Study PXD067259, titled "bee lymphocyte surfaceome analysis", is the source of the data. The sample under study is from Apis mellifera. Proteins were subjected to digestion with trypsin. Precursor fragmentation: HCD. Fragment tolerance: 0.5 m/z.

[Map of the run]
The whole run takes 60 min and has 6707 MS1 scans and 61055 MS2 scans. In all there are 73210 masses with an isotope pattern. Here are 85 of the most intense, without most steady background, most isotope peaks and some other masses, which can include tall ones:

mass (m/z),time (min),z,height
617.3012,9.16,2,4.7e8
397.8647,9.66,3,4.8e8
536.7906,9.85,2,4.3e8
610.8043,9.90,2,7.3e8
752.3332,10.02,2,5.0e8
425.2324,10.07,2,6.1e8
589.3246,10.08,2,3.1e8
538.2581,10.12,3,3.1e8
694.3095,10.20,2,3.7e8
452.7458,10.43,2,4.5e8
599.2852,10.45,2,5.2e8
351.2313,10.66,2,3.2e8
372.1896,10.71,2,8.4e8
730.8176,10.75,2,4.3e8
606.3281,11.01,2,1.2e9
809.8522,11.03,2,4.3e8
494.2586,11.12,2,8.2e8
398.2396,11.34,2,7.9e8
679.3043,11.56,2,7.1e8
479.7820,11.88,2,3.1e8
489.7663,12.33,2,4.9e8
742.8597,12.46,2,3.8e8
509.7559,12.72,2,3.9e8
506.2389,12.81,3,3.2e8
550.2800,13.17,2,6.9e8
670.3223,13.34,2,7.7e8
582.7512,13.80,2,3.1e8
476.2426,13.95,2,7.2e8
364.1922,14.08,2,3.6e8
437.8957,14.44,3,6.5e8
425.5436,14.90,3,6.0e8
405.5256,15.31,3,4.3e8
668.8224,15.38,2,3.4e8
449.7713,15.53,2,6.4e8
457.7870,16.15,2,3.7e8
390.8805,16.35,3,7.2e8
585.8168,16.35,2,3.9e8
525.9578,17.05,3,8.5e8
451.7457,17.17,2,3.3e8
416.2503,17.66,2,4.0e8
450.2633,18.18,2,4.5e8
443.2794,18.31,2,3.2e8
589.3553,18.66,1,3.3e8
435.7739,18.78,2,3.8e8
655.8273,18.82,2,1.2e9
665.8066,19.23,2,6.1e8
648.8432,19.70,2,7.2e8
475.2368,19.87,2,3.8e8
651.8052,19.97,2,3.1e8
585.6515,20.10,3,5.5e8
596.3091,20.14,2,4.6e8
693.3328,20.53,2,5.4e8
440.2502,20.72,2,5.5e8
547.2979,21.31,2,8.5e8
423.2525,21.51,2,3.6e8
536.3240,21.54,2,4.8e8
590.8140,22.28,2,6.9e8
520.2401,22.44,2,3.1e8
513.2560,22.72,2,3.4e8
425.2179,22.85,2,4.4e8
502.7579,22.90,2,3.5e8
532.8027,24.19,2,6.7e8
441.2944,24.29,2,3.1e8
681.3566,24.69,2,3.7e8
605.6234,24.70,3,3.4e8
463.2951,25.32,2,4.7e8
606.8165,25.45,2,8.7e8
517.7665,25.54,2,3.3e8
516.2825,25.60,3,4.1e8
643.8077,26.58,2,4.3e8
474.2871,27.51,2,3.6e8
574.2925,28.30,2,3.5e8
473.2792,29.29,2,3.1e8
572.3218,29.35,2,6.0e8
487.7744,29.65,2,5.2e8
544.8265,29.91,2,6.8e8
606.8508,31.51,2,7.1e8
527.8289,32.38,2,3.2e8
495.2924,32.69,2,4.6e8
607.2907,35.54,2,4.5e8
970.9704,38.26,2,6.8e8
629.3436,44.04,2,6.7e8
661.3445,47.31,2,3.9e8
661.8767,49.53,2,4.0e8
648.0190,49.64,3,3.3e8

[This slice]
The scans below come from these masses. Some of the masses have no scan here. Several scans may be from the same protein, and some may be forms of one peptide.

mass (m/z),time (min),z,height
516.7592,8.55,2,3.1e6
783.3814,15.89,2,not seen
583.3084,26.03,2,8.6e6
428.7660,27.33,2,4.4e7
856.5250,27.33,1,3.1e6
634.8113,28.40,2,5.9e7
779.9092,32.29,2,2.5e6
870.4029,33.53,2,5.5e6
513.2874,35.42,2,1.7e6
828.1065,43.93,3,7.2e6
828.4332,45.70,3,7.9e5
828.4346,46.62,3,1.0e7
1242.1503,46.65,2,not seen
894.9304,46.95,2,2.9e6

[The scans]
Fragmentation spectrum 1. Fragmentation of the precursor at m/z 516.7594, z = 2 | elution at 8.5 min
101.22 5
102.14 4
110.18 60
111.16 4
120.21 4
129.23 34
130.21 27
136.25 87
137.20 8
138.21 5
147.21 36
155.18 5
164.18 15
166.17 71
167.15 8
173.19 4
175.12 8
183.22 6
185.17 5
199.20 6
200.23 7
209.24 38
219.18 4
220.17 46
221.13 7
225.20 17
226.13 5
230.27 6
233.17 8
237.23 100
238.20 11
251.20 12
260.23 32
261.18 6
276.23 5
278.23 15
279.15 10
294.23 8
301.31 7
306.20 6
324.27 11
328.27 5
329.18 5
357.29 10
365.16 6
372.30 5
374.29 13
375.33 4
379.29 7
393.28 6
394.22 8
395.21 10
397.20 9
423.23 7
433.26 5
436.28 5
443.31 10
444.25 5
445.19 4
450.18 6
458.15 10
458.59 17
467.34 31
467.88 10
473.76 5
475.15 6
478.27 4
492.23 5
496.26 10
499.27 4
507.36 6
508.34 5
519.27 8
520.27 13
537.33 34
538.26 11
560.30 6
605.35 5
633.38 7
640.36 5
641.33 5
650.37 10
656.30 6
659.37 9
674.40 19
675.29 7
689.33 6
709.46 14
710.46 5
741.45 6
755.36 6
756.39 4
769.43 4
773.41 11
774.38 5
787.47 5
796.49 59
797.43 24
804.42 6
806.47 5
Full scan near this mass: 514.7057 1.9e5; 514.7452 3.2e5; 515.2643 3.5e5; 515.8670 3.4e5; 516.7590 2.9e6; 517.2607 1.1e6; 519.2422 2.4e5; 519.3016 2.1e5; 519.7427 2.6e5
Match: VHSGDYNIK [99%]
Fragment matches:
110.18,imm(H)
129.23,y1-H2O
136.25,imm(Y)
147.21,y1
209.24,a2
219.18,b2-H2O
237.23,b2
260.23,y2
306.20,b3-H2O
324.27,b3
357.29,y3-NH3
374.29,y3
375.33,y3 13C
467.34,y8^2
478.27,b5-H2O
496.26,b5
537.33,y4
538.26,y4 13C
659.37,b6
709.46,y6
710.46,y6 13C
755.36,b7-H2O
773.41,b7
774.38,b7 13C
796.49,y7
797.43,y7 13C

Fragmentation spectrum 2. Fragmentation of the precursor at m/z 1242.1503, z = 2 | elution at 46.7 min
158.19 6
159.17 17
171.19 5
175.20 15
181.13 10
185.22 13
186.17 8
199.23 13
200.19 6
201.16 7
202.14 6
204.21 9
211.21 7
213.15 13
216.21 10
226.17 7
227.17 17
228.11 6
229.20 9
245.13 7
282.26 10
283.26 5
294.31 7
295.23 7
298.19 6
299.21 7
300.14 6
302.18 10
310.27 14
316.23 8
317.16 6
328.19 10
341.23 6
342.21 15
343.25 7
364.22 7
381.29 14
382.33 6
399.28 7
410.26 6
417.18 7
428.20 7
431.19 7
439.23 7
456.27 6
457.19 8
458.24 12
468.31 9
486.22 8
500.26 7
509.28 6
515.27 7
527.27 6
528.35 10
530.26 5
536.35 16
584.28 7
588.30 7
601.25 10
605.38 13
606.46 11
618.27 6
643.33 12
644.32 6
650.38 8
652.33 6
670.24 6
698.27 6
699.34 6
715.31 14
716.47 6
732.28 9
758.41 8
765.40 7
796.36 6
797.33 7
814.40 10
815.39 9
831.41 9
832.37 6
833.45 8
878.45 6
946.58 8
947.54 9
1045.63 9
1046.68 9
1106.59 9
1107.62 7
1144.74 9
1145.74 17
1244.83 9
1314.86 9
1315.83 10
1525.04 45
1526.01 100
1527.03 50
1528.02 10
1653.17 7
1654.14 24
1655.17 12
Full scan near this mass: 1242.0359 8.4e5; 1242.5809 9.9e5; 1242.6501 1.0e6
Match: N(deam)GEDSNNVKPLAVVVLNNPGIYR [95%]
Fragment matches:
158.19,y1-NH3
175.20,y1
302.18,b3
399.28,b4-H2O
417.18,b4
486.22,b5-H2O
588.30,y5-NH3
601.25,b6-NH3
605.38,y5
618.27,b6
715.31,b7-NH3
716.47,b7-NH3 13C
732.28,b7
814.40,b8-NH3
831.41,b8
832.37,b8 13C
833.45,y7
946.58,y8
1045.63,y9
1144.74,y10
1314.86,y12
1525.04,y14
1653.17,y15

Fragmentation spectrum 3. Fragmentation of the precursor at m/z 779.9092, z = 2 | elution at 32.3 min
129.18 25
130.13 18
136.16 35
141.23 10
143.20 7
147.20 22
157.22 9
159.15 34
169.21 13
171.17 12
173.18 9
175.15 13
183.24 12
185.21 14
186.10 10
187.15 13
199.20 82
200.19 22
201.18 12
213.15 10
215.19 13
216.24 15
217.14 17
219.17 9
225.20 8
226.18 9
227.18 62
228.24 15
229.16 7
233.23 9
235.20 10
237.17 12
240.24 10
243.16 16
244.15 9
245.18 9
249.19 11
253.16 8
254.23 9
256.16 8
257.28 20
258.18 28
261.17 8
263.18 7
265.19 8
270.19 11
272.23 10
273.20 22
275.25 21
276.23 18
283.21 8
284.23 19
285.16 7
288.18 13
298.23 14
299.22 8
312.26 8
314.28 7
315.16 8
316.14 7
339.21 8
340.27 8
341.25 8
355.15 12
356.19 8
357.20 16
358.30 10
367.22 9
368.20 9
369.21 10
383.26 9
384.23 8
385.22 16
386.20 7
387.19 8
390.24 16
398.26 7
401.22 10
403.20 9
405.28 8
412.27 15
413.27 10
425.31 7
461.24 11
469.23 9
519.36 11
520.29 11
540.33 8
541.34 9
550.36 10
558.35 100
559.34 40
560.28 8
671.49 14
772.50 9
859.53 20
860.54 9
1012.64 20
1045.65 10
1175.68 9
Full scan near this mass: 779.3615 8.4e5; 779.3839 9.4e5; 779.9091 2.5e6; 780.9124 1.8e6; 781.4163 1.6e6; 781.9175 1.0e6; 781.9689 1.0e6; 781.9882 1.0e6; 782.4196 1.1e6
Match: LLASEWSTLPADQK [99%]
Fragment matches:
129.18,y1-H2O
147.20,y1
159.15,imm(W)
199.20,a2
227.18,b2
258.18,y2-NH3
270.19,a3
275.25,y2
298.23,b3
367.22,b4-H2O
385.22,b4
390.24,y3
461.24,y4
540.33,y5-H2O
541.34,y5-NH3
558.35,y5
559.34,y5 13C
671.49,y6
772.50,y7
859.53,y8
860.54,y8 13C
1045.65,y9

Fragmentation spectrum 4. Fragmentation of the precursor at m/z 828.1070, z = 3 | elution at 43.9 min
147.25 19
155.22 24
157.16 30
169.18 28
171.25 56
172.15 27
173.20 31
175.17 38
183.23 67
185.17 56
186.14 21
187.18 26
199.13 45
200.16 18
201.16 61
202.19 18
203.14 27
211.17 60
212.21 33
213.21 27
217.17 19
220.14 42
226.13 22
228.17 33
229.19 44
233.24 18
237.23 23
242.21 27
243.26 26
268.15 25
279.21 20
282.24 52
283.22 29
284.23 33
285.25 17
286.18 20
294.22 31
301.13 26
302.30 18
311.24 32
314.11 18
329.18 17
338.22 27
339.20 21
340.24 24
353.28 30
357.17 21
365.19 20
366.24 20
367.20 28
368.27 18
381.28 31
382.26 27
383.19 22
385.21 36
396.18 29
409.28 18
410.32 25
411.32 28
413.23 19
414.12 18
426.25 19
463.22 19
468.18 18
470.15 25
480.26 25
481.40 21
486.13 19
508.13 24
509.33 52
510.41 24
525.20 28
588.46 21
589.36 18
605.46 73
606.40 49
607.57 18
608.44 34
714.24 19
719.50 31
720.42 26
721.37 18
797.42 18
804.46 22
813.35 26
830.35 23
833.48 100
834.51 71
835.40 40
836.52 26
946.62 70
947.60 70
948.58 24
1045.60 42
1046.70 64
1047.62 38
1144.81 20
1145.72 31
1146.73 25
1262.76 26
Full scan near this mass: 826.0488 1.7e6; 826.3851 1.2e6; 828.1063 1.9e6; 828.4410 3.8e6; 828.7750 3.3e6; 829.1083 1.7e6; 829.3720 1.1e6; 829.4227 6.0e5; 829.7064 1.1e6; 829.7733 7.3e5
Relative to scan 2, this peptide measures about 0.99 Da lighter. The peaks in common include that scan's y1, y5, y7, y8, y9 and y10.
Match: NGEDSNNVKPLAVVVLNNPGIYR [99%]
Fragment matches:
157.16,y1-H2O
175.17,y1
301.13,b3
338.22,y2
605.46,y5
719.50,y6 or b14^2
813.35,b8-NH3
830.35,b8
833.48,y7
946.62,y8
1045.60,y9
1144.81,y10

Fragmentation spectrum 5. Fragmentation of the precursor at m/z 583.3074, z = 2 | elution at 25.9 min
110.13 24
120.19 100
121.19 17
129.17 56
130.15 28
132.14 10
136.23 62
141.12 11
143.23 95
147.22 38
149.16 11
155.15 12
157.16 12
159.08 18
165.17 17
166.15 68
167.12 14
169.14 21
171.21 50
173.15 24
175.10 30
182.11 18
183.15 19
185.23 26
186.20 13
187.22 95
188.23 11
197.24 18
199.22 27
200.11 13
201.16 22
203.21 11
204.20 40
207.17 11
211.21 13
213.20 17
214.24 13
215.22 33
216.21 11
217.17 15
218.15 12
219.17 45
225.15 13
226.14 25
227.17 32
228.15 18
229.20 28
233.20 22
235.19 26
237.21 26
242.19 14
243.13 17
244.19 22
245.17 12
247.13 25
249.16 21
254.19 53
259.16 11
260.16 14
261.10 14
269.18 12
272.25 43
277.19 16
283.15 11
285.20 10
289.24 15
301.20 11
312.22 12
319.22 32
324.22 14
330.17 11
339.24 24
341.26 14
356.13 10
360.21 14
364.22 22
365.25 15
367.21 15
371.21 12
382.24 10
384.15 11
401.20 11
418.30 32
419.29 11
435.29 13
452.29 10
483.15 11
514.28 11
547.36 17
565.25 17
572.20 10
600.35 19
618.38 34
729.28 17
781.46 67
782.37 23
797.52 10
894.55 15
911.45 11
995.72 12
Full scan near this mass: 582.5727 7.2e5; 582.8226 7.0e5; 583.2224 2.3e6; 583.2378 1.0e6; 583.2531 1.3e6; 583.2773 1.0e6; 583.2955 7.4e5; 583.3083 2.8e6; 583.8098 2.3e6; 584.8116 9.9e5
Match: GITLYAEVDGK [99%]
Fragment matches:
129.17,y1-H2O
136.23,imm(Y)
143.23,a2
147.22,y1
171.21,b2
187.22,y2-NH3
204.20,y2
244.19,a3
254.19,b3-H2O
272.25,b3
319.22,y3
367.21,b4-H2O
418.30,y4
419.29,y4 13C
547.36,y5
600.35,y6-H2O
618.38,y6
781.46,y7
782.37,y7 13C
894.55,y8
995.72,y9

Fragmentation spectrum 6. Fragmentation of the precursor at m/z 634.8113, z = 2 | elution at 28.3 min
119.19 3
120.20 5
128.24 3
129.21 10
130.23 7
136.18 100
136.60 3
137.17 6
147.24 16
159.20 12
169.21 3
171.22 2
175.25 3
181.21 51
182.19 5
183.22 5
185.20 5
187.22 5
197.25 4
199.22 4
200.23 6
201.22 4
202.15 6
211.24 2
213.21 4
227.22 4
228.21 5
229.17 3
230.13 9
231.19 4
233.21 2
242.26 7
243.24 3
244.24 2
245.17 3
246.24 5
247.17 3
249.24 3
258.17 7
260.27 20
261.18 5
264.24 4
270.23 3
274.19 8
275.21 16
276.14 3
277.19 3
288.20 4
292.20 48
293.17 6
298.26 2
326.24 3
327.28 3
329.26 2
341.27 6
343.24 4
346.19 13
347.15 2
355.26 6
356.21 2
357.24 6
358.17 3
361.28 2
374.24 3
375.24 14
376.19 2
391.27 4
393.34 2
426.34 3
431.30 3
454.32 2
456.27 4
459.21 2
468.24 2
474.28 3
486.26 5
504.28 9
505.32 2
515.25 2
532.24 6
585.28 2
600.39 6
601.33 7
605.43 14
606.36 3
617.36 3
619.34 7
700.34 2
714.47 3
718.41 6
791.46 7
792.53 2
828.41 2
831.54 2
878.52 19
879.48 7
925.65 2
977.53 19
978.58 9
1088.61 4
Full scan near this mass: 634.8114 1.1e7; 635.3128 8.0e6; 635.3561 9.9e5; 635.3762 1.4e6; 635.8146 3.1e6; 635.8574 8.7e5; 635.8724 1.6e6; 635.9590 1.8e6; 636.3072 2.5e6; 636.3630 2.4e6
Match: YQVSWTEDIK [99%]
Fragment matches:
129.21,y1-H2O
147.24,y1
159.20,imm(W)
242.26,y2-H2O
260.27,y2
264.24,a2
274.19,b2-H2O
275.21,b2-NH3
292.20,b2
357.24,y3-H2O
374.24,b3-NH3
375.24,y3
376.19,y3 13C
391.27,b3
504.28,y4
505.32,y4 13C
605.43,y5
606.36,y5 13C
791.46,y6
792.53,y6 13C
878.52,y7
879.48,y7 13C
977.53,y8
978.58,y8 13C
1088.61,y9-NH3

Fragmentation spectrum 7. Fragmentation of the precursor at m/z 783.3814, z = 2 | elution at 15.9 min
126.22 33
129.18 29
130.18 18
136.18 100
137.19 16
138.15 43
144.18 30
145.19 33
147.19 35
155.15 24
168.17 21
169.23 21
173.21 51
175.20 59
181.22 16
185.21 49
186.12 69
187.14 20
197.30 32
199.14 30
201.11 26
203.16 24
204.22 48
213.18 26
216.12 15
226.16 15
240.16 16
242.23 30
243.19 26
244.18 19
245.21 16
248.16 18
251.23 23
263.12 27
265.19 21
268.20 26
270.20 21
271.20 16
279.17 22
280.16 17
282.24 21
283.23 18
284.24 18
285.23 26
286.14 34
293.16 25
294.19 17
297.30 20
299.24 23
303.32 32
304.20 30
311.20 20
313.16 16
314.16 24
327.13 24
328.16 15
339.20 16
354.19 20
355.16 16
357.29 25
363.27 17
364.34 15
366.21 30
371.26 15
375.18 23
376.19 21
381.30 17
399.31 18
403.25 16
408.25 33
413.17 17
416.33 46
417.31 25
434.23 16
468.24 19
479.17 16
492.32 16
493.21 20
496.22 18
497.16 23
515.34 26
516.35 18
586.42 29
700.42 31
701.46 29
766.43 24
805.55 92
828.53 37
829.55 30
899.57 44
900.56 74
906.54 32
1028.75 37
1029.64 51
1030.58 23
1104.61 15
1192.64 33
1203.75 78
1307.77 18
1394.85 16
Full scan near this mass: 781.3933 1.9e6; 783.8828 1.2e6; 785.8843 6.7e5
Match: ATSDYEAQNAVLQR [99%]
Fragment matches:
136.18,imm(Y)
145.19,a2
155.15,b2-H2O
173.21,b2
175.20,y1
242.23,b3-H2O
285.23,y2-H2O
303.32,y2
357.29,b4-H2O
375.18,b4
399.31,y3-NH3
416.33,y3
515.34,y4
586.42,y5
700.42,y6
828.53,y7
899.57,y8
1028.75,y9

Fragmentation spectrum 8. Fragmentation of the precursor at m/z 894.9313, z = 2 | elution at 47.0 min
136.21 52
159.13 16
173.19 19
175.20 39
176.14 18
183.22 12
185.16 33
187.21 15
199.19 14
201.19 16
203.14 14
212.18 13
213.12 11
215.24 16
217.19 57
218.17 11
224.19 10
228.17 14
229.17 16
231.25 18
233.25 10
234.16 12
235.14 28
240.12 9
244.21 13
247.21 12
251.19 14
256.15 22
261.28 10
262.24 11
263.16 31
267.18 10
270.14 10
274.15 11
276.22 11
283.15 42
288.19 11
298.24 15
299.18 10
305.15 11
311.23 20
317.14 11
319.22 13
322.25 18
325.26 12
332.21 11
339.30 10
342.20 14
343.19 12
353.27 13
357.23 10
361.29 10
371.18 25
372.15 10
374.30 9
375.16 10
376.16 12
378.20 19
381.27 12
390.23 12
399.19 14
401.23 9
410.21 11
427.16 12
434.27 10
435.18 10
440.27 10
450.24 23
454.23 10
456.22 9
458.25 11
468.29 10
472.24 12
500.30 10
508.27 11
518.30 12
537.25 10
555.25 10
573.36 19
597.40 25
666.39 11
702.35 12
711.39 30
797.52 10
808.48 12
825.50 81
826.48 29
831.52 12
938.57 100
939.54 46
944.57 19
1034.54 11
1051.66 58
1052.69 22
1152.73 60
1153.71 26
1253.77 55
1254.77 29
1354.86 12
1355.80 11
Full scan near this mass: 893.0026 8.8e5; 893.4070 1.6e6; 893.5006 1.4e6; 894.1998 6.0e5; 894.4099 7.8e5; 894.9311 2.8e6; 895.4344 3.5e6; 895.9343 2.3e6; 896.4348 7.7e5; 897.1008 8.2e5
Match: FDDGTTTLLNNFQFR [99%]
Fragment matches:
175.20,y1
235.14,a2
263.16,b2
322.25,y2
378.20,b3
435.18,b4
450.24,y3
508.27,a5
518.30,b5-H2O
597.40,y4
711.39,y5
808.48,y6-NH3
825.50,y6
826.48,y6 13C
938.57,y7
939.54,y7 13C
1051.66,y8
1052.69,y8 13C
1152.73,y9
1153.71,y9 13C
1253.77,y10
1254.77,y10 13C
1354.86,y11
1355.80,y11 13C

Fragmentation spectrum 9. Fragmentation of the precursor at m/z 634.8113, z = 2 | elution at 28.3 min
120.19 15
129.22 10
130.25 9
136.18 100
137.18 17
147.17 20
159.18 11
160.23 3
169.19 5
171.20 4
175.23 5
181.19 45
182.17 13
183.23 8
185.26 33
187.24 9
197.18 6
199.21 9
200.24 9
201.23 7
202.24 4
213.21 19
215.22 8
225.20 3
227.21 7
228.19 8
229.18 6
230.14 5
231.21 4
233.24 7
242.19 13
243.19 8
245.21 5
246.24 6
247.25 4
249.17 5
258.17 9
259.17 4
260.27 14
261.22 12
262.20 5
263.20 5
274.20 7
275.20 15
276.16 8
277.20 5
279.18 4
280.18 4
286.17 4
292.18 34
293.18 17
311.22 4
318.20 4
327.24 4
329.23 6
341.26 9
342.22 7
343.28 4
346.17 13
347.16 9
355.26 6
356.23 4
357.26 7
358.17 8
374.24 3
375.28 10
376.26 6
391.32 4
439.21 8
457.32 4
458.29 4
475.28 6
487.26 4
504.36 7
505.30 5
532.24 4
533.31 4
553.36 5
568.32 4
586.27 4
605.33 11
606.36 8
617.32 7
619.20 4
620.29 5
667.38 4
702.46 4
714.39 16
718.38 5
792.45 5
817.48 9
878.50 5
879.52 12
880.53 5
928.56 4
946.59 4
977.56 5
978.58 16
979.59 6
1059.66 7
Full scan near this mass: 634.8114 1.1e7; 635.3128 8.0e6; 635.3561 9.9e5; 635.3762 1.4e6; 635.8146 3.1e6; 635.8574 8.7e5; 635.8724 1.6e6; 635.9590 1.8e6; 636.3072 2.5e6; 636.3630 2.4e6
Same precursor as scan 6 and at about the same time. Shared peaks include that scan's b3, y1, y2, y3, y4, y5, y7 and y8.
Match: YQVSWTEDIK [99%]
Fragment matches:
129.22,y1-H2O
147.17,y1
159.18,imm(W)
242.19,y2-H2O
260.27,y2
274.20,b2-H2O
275.20,b2-NH3
292.18,b2
357.26,y3-H2O
374.24,b3-NH3
375.28,y3
391.32,b3
487.26,y4-NH3
504.36,y4
605.33,y5
878.50,y7
977.56,y8

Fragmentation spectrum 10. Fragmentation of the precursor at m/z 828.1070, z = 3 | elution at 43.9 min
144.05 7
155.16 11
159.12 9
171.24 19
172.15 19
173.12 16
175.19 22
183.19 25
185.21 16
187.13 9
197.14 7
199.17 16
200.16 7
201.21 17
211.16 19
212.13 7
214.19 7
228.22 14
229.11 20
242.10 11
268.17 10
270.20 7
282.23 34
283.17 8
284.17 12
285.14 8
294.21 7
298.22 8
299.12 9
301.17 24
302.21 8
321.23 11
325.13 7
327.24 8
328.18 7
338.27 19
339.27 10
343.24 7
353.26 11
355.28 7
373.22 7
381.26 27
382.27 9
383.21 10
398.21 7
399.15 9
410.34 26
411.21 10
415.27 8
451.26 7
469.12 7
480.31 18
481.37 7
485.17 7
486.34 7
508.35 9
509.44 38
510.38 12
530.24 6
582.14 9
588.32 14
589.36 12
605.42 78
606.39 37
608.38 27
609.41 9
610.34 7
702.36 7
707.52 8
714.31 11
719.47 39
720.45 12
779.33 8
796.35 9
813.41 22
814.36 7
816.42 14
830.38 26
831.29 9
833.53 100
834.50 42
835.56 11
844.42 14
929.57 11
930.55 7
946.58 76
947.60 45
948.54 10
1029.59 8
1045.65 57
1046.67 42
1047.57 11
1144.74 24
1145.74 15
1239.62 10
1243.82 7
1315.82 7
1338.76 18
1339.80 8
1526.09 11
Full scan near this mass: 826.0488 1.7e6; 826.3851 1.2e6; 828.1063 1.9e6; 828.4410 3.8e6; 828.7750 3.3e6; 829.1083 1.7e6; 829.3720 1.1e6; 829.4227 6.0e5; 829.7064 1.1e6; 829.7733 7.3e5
Same precursor as scan 4 and at about the same time. The peaks in common include scan 4's b8, y1, y2, y5, y7, y8, y9 and y10.
Match: NGEDSNNVKPLAVVVLNNPGIYR [99%]
Fragment matches:
144.05,a2
155.16,b2-NH3
175.19,y1
284.17,b3-NH3
301.17,b3
321.23,y2-NH3
338.27,y2
398.21,b4-H2O
399.15,b4-NH3
451.26,y3
485.17,b5-H2O
508.35,y4
605.42,y5
606.39,y5 13C
702.36,y6-NH3
714.31,b7-NH3 or y13^2
719.47,y6
720.45,y6 13C
813.41,b8-NH3
814.36,b8-NH3 13C
816.42,y7-NH3 or b16-H2O^2
830.38,b8
831.29,b8 13C
833.53,y7
834.50,y7 13C
929.57,y8-NH3
930.55,y8-NH3 13C
946.58,y8
947.60,y8 13C
1045.65,y9
1046.67,y9 13C
1144.74,y10
1145.74,y10 13C
1239.62,b12
1243.82,y11
1338.76,b13
1339.80,b13 13C

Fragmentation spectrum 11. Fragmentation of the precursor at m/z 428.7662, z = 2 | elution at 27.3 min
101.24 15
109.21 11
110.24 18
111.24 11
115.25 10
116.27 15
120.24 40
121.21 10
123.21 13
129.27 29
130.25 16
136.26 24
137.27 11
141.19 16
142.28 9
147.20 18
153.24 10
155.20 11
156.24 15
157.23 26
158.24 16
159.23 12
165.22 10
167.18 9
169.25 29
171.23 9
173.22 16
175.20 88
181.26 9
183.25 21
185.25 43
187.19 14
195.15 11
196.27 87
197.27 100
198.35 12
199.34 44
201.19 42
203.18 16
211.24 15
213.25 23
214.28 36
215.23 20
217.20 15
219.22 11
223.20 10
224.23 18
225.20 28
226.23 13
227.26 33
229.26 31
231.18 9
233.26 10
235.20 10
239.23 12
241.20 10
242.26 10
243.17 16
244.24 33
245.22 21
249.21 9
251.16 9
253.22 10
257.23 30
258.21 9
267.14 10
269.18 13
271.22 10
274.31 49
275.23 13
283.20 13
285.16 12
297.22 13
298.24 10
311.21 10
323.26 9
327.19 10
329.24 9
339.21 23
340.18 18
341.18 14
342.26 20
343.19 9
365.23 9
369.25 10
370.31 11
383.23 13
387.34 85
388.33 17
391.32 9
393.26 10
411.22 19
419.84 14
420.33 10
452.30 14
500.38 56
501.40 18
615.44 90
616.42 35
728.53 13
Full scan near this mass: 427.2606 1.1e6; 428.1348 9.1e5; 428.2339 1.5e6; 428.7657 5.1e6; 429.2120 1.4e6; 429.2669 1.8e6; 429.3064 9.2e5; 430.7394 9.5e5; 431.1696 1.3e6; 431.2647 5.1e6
Match: QIVELVR [95%]
Fragment matches:
175.20,y1
214.28,a2
224.23,b2-H2O
225.20,b2-NH3
274.31,y2
323.26,b3-H2O
387.34,y3
388.33,y3 13C
419.84,parent-H2O^2
452.30,b4-H2O
615.44,y5
616.42,y5 13C
728.53,y6

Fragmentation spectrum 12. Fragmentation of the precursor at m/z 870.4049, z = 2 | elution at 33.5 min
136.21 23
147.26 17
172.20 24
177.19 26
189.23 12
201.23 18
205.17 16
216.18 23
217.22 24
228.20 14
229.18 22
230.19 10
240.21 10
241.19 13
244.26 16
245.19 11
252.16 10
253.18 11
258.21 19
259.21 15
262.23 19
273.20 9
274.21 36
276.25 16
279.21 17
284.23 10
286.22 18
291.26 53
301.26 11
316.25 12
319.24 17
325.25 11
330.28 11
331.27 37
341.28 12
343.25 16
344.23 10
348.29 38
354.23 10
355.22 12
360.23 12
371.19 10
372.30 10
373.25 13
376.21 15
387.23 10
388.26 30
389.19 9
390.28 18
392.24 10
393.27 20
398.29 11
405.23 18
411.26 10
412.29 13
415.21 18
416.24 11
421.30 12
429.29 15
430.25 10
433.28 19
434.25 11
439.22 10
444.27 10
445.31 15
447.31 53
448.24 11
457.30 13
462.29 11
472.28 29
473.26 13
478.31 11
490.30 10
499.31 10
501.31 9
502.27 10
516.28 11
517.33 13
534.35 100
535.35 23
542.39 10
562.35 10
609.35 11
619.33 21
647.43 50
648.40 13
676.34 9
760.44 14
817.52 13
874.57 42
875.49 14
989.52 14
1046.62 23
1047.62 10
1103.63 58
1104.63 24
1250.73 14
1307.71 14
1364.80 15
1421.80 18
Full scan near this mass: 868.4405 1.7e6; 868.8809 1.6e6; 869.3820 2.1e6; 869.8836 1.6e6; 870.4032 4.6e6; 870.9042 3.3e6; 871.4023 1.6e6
Match: not identified

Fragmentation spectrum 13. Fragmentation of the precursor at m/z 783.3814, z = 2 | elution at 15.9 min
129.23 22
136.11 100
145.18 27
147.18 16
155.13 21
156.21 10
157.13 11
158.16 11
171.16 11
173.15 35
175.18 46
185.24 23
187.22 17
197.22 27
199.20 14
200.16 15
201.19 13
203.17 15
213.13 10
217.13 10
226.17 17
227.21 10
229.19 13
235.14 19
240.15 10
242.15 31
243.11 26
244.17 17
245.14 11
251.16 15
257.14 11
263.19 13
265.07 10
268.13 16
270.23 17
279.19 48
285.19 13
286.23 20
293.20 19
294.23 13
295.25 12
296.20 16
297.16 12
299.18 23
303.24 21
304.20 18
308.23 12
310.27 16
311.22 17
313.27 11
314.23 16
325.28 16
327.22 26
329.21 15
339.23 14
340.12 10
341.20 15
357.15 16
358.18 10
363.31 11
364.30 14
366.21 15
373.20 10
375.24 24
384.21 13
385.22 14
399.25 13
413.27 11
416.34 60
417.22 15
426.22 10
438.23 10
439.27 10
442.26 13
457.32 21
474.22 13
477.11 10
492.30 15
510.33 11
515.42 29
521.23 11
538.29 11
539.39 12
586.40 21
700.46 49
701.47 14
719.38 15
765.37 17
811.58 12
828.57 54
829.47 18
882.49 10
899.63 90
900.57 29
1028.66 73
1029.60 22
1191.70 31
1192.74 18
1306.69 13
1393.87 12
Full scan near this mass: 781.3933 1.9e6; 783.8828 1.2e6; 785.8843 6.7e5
The same precursor as scan 7 and at about the same time. The peaks in common include scan 7's y2, y3, y4, y5, y6, y7, y8 and y9.
Match: ATSDYEAQNAVLQR [99%]
Fragment matches:
136.11,imm(Y)
145.18,a2
155.13,b2-H2O
173.15,b2
175.18,y1
242.15,b3-H2O
286.23,y2-NH3
303.24,y2
357.15,b4-H2O
375.24,b4
416.34,y3
417.22,y3 13C
510.33,a5
515.42,y4
538.29,b5
586.40,y5
700.46,y6
701.47,y6 13C
828.57,y7
829.47,y7 13C
899.63,y8
900.57,y8 13C
1028.66,y9
1029.60,y9 13C
1191.70,y10
1192.74,y10 13C
1306.69,y11
1393.87,y12

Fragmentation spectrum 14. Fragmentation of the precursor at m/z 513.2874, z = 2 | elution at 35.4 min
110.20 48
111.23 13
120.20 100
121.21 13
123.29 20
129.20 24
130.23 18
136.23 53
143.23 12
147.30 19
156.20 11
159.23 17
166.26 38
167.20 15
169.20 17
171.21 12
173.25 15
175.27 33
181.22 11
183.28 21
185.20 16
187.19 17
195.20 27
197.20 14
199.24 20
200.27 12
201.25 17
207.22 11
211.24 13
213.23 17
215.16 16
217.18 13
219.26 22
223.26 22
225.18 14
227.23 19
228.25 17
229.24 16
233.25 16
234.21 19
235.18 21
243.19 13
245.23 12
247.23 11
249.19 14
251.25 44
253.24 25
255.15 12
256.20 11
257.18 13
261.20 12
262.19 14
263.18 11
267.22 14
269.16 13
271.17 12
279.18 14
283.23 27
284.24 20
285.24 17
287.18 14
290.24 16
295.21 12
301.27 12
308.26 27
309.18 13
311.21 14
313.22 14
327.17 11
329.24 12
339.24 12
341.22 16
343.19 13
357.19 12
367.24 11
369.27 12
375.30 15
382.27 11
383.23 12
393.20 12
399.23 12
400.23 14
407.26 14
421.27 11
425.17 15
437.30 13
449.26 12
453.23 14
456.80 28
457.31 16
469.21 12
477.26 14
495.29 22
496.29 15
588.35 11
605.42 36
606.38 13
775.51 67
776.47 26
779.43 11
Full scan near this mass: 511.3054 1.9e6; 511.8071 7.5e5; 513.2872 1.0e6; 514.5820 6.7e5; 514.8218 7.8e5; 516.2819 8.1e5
Match: IHGLPWFR [95%]
Fragment matches:
110.20,imm(H)
120.20,imm(F)
159.23,imm(W)
175.27,y1
223.26,a2
233.25,b2-H2O
251.25,b2
290.24,b3-H2O
308.26,b3
421.27,b4
605.42,y4
606.38,y4 13C
775.51,y6
776.47,y6 13C

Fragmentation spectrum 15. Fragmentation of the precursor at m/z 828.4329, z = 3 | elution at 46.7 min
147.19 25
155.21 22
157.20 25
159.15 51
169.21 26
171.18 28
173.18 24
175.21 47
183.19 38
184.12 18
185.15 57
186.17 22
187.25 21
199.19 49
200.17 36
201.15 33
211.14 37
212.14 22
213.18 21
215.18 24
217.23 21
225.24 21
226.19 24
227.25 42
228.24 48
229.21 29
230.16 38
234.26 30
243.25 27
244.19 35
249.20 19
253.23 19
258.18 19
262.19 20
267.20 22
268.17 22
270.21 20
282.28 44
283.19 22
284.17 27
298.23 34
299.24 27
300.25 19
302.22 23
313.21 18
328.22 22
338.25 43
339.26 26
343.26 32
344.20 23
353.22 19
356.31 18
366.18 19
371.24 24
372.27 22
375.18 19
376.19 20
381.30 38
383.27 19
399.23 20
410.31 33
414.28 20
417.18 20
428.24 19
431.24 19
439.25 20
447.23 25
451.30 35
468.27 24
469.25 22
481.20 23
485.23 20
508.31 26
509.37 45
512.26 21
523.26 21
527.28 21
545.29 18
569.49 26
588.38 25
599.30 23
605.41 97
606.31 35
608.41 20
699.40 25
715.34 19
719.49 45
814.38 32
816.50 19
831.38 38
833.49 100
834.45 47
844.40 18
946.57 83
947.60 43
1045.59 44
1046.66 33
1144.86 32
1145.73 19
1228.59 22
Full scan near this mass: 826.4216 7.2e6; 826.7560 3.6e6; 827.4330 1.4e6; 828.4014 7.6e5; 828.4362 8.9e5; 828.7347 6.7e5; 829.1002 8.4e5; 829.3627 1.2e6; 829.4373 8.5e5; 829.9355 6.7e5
Same neutral mass as scan 2, in a different charge state and at about the same time. Shared peaks include scan 2's b4, b8, y1, y5, y7, y8, y9 and y10.
Match: N(deam)GEDSNNVKPLAVVVLNNPGIYR [98%]
Fragment matches:
157.20,y1-H2O
173.18,b2
175.21,y1
226.19,y3^2
284.17,b3-H2O
302.22,b3
338.25,y2
417.18,b4
451.30,y3
508.31,y4
588.38,y5-NH3
605.41,y5
606.31,y5 13C
719.49,y6
814.38,b8-NH3
816.50,y7-NH3
831.38,b8
833.49,y7
834.45,y7 13C
946.57,y8
947.60,y8 13C
1045.59,y9
1046.66,y9 13C
1144.86,y10
1145.73,y10 13C

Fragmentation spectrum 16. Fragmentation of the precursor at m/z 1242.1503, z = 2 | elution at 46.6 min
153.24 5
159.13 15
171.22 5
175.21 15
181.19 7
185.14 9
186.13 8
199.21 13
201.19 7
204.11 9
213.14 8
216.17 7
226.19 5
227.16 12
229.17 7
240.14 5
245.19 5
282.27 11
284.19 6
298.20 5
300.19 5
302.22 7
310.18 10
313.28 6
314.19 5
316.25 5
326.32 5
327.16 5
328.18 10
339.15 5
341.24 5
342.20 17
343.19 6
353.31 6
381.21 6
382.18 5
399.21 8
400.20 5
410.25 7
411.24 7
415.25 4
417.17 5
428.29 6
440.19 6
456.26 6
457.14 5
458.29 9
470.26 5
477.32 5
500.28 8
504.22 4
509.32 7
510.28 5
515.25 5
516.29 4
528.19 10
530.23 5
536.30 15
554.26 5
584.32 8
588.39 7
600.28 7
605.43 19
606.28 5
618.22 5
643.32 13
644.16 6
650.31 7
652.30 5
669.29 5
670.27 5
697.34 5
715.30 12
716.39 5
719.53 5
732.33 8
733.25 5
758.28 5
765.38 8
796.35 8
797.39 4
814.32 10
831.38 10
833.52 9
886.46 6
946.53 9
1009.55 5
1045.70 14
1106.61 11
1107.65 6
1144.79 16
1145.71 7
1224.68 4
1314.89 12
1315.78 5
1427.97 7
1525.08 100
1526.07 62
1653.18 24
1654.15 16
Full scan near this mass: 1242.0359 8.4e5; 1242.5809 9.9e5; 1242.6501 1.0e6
The same precursor as scan 2 and at about the same time. Shared peaks include scan 2's y5, y7, y8, y9, y10, y12, y14 and y15.
Match: N(deam)GEDSNNVKPLAVVVLNNPGIYR [90%]
Fragment matches:
175.21,y1
284.19,b3-H2O
302.22,b3
399.21,b4-H2O
417.17,b4
504.22,b5
588.39,y5-NH3
600.28,b6-H2O
605.43,y5
606.28,y5 13C
618.22,b6
715.30,b7-NH3
716.39,b7-NH3 13C
719.53,y6
732.33,b7
733.25,b7 13C
814.32,b8-NH3
831.38,b8
833.52,y7
946.53,y8
1045.70,y9
1144.79,y10
1145.71,y10 13C
1314.89,y12
1315.78,y12 13C
1427.97,y13
1525.08,y14
1526.07,y14 13C
1653.18,y15
1654.15,y15 13C

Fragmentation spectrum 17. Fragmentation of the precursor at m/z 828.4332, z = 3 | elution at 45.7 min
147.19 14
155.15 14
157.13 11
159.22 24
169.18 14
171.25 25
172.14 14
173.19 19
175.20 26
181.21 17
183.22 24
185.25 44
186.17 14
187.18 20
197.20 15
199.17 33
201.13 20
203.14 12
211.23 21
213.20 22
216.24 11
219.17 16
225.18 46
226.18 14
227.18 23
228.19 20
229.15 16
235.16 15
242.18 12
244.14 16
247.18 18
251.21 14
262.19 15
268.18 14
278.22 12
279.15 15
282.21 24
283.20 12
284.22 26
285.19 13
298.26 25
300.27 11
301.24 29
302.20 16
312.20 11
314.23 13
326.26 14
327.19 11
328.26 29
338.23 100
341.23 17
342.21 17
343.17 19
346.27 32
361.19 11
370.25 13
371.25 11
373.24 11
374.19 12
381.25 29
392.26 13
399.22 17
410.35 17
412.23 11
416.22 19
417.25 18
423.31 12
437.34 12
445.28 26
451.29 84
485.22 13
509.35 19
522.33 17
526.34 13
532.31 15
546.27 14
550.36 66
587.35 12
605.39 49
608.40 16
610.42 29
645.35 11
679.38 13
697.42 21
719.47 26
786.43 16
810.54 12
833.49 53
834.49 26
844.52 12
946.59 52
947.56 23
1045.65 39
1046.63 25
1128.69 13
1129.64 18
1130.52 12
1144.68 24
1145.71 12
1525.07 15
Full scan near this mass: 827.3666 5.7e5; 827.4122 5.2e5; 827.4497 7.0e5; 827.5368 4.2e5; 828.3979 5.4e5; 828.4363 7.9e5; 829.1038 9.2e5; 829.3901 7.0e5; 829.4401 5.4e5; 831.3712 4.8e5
Match: N(deam)GEDSNNVKPLAVVVLNNPGIYR [45%]; or NGEDSN(deam)NVKPLAVVVLNNPGIYR [20%]; or NGEDSNN(deam)VKPLAVVVLNNPGIYR [15%]
The peaks do not settle the modification site.
Fragment matches, taking the likeliest candidate:
155.15,b2-H2O
157.13,y1-H2O
173.19,b2
175.20,y1
338.23,y2
399.22,b4-H2O
451.29,y3
587.35,y5-H2O
605.39,y5
719.47,y6
833.49,y7
834.49,y7 13C
946.59,y8
947.56,y8 13C
1045.65,y9
1046.63,y9 13C
1144.68,y10
1145.71,y10 13C
1525.07,y14

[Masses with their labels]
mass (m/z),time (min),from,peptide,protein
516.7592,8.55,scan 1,VHSGDYNIK,Translocon-associated protein subunit delta (A0A7M7RBD1)
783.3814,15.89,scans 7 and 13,ATSDYEAQNAVLQR,High mobility group protein 20A (A0A7M7GVI5)
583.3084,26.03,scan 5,GITLYAEVDGK,Translocon-associated protein subunit delta (A0A7M7RBD1)
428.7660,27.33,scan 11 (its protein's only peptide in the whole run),QIVELVR,Uncharacterized protein LOC410515 (A0A7M7LR75) (rests on one peptide)
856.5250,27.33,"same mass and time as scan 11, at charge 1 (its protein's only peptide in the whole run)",QIVELVR,Uncharacterized protein LOC410515 (A0A7M7LR75) (rests on one peptide)
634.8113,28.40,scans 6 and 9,YQVSWTEDIK,Translocon-associated protein subunit delta (A0A7M7RBD1)
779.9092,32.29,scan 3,LLASEWSTLPADQK,High mobility group protein 20A (A0A7M7GVI5)
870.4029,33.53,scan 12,not assigned,-
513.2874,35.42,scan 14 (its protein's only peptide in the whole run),IHGLPWFR,Phosphatidate cytidylyltransferase (A0A7M7MPS6) (rests on one peptide)
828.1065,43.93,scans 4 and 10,NGEDSNNVKPLAVVVLNNPGIYR,Translocon-associated protein subunit delta (A0A7M7RBD1)
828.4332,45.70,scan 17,N(deam)GEDSNNVKPLAVVVLNNPGIYR (only a guess),"Translocon-associated protein subunit delta (A0A7M7RBD1), if the peptide is right"
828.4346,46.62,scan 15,N(deam)GEDSNNVKPLAVVVLNNPGIYR,Translocon-associated protein subunit delta (A0A7M7RBD1)
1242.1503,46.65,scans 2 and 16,N(deam)GEDSNNVKPLAVVVLNNPGIYR,Translocon-associated protein subunit delta (A0A7M7RBD1)
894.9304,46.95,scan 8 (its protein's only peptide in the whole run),FDDGTTTLLNNFQFR,Protein draper isoform X1 (A0A7M7SRS1) (rests on one peptide)

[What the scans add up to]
- Scans 1, 2, 4, 5, 6, 9, 10, 15 and 16: 4 peptides of Translocon-associated protein subunit delta (LOC552227, A0A7M7RBD1). These scans cover residues 64-74, 87-96, 98-106 and 122-144 of its 174 residues. Scan 17 may belong here too.
- Scans 3, 7 and 13: 2 peptides of High mobility group protein 20A (552815, A0A7M7GVI5). These scans cover residues 116-129 and 224-237 of its 329 residues.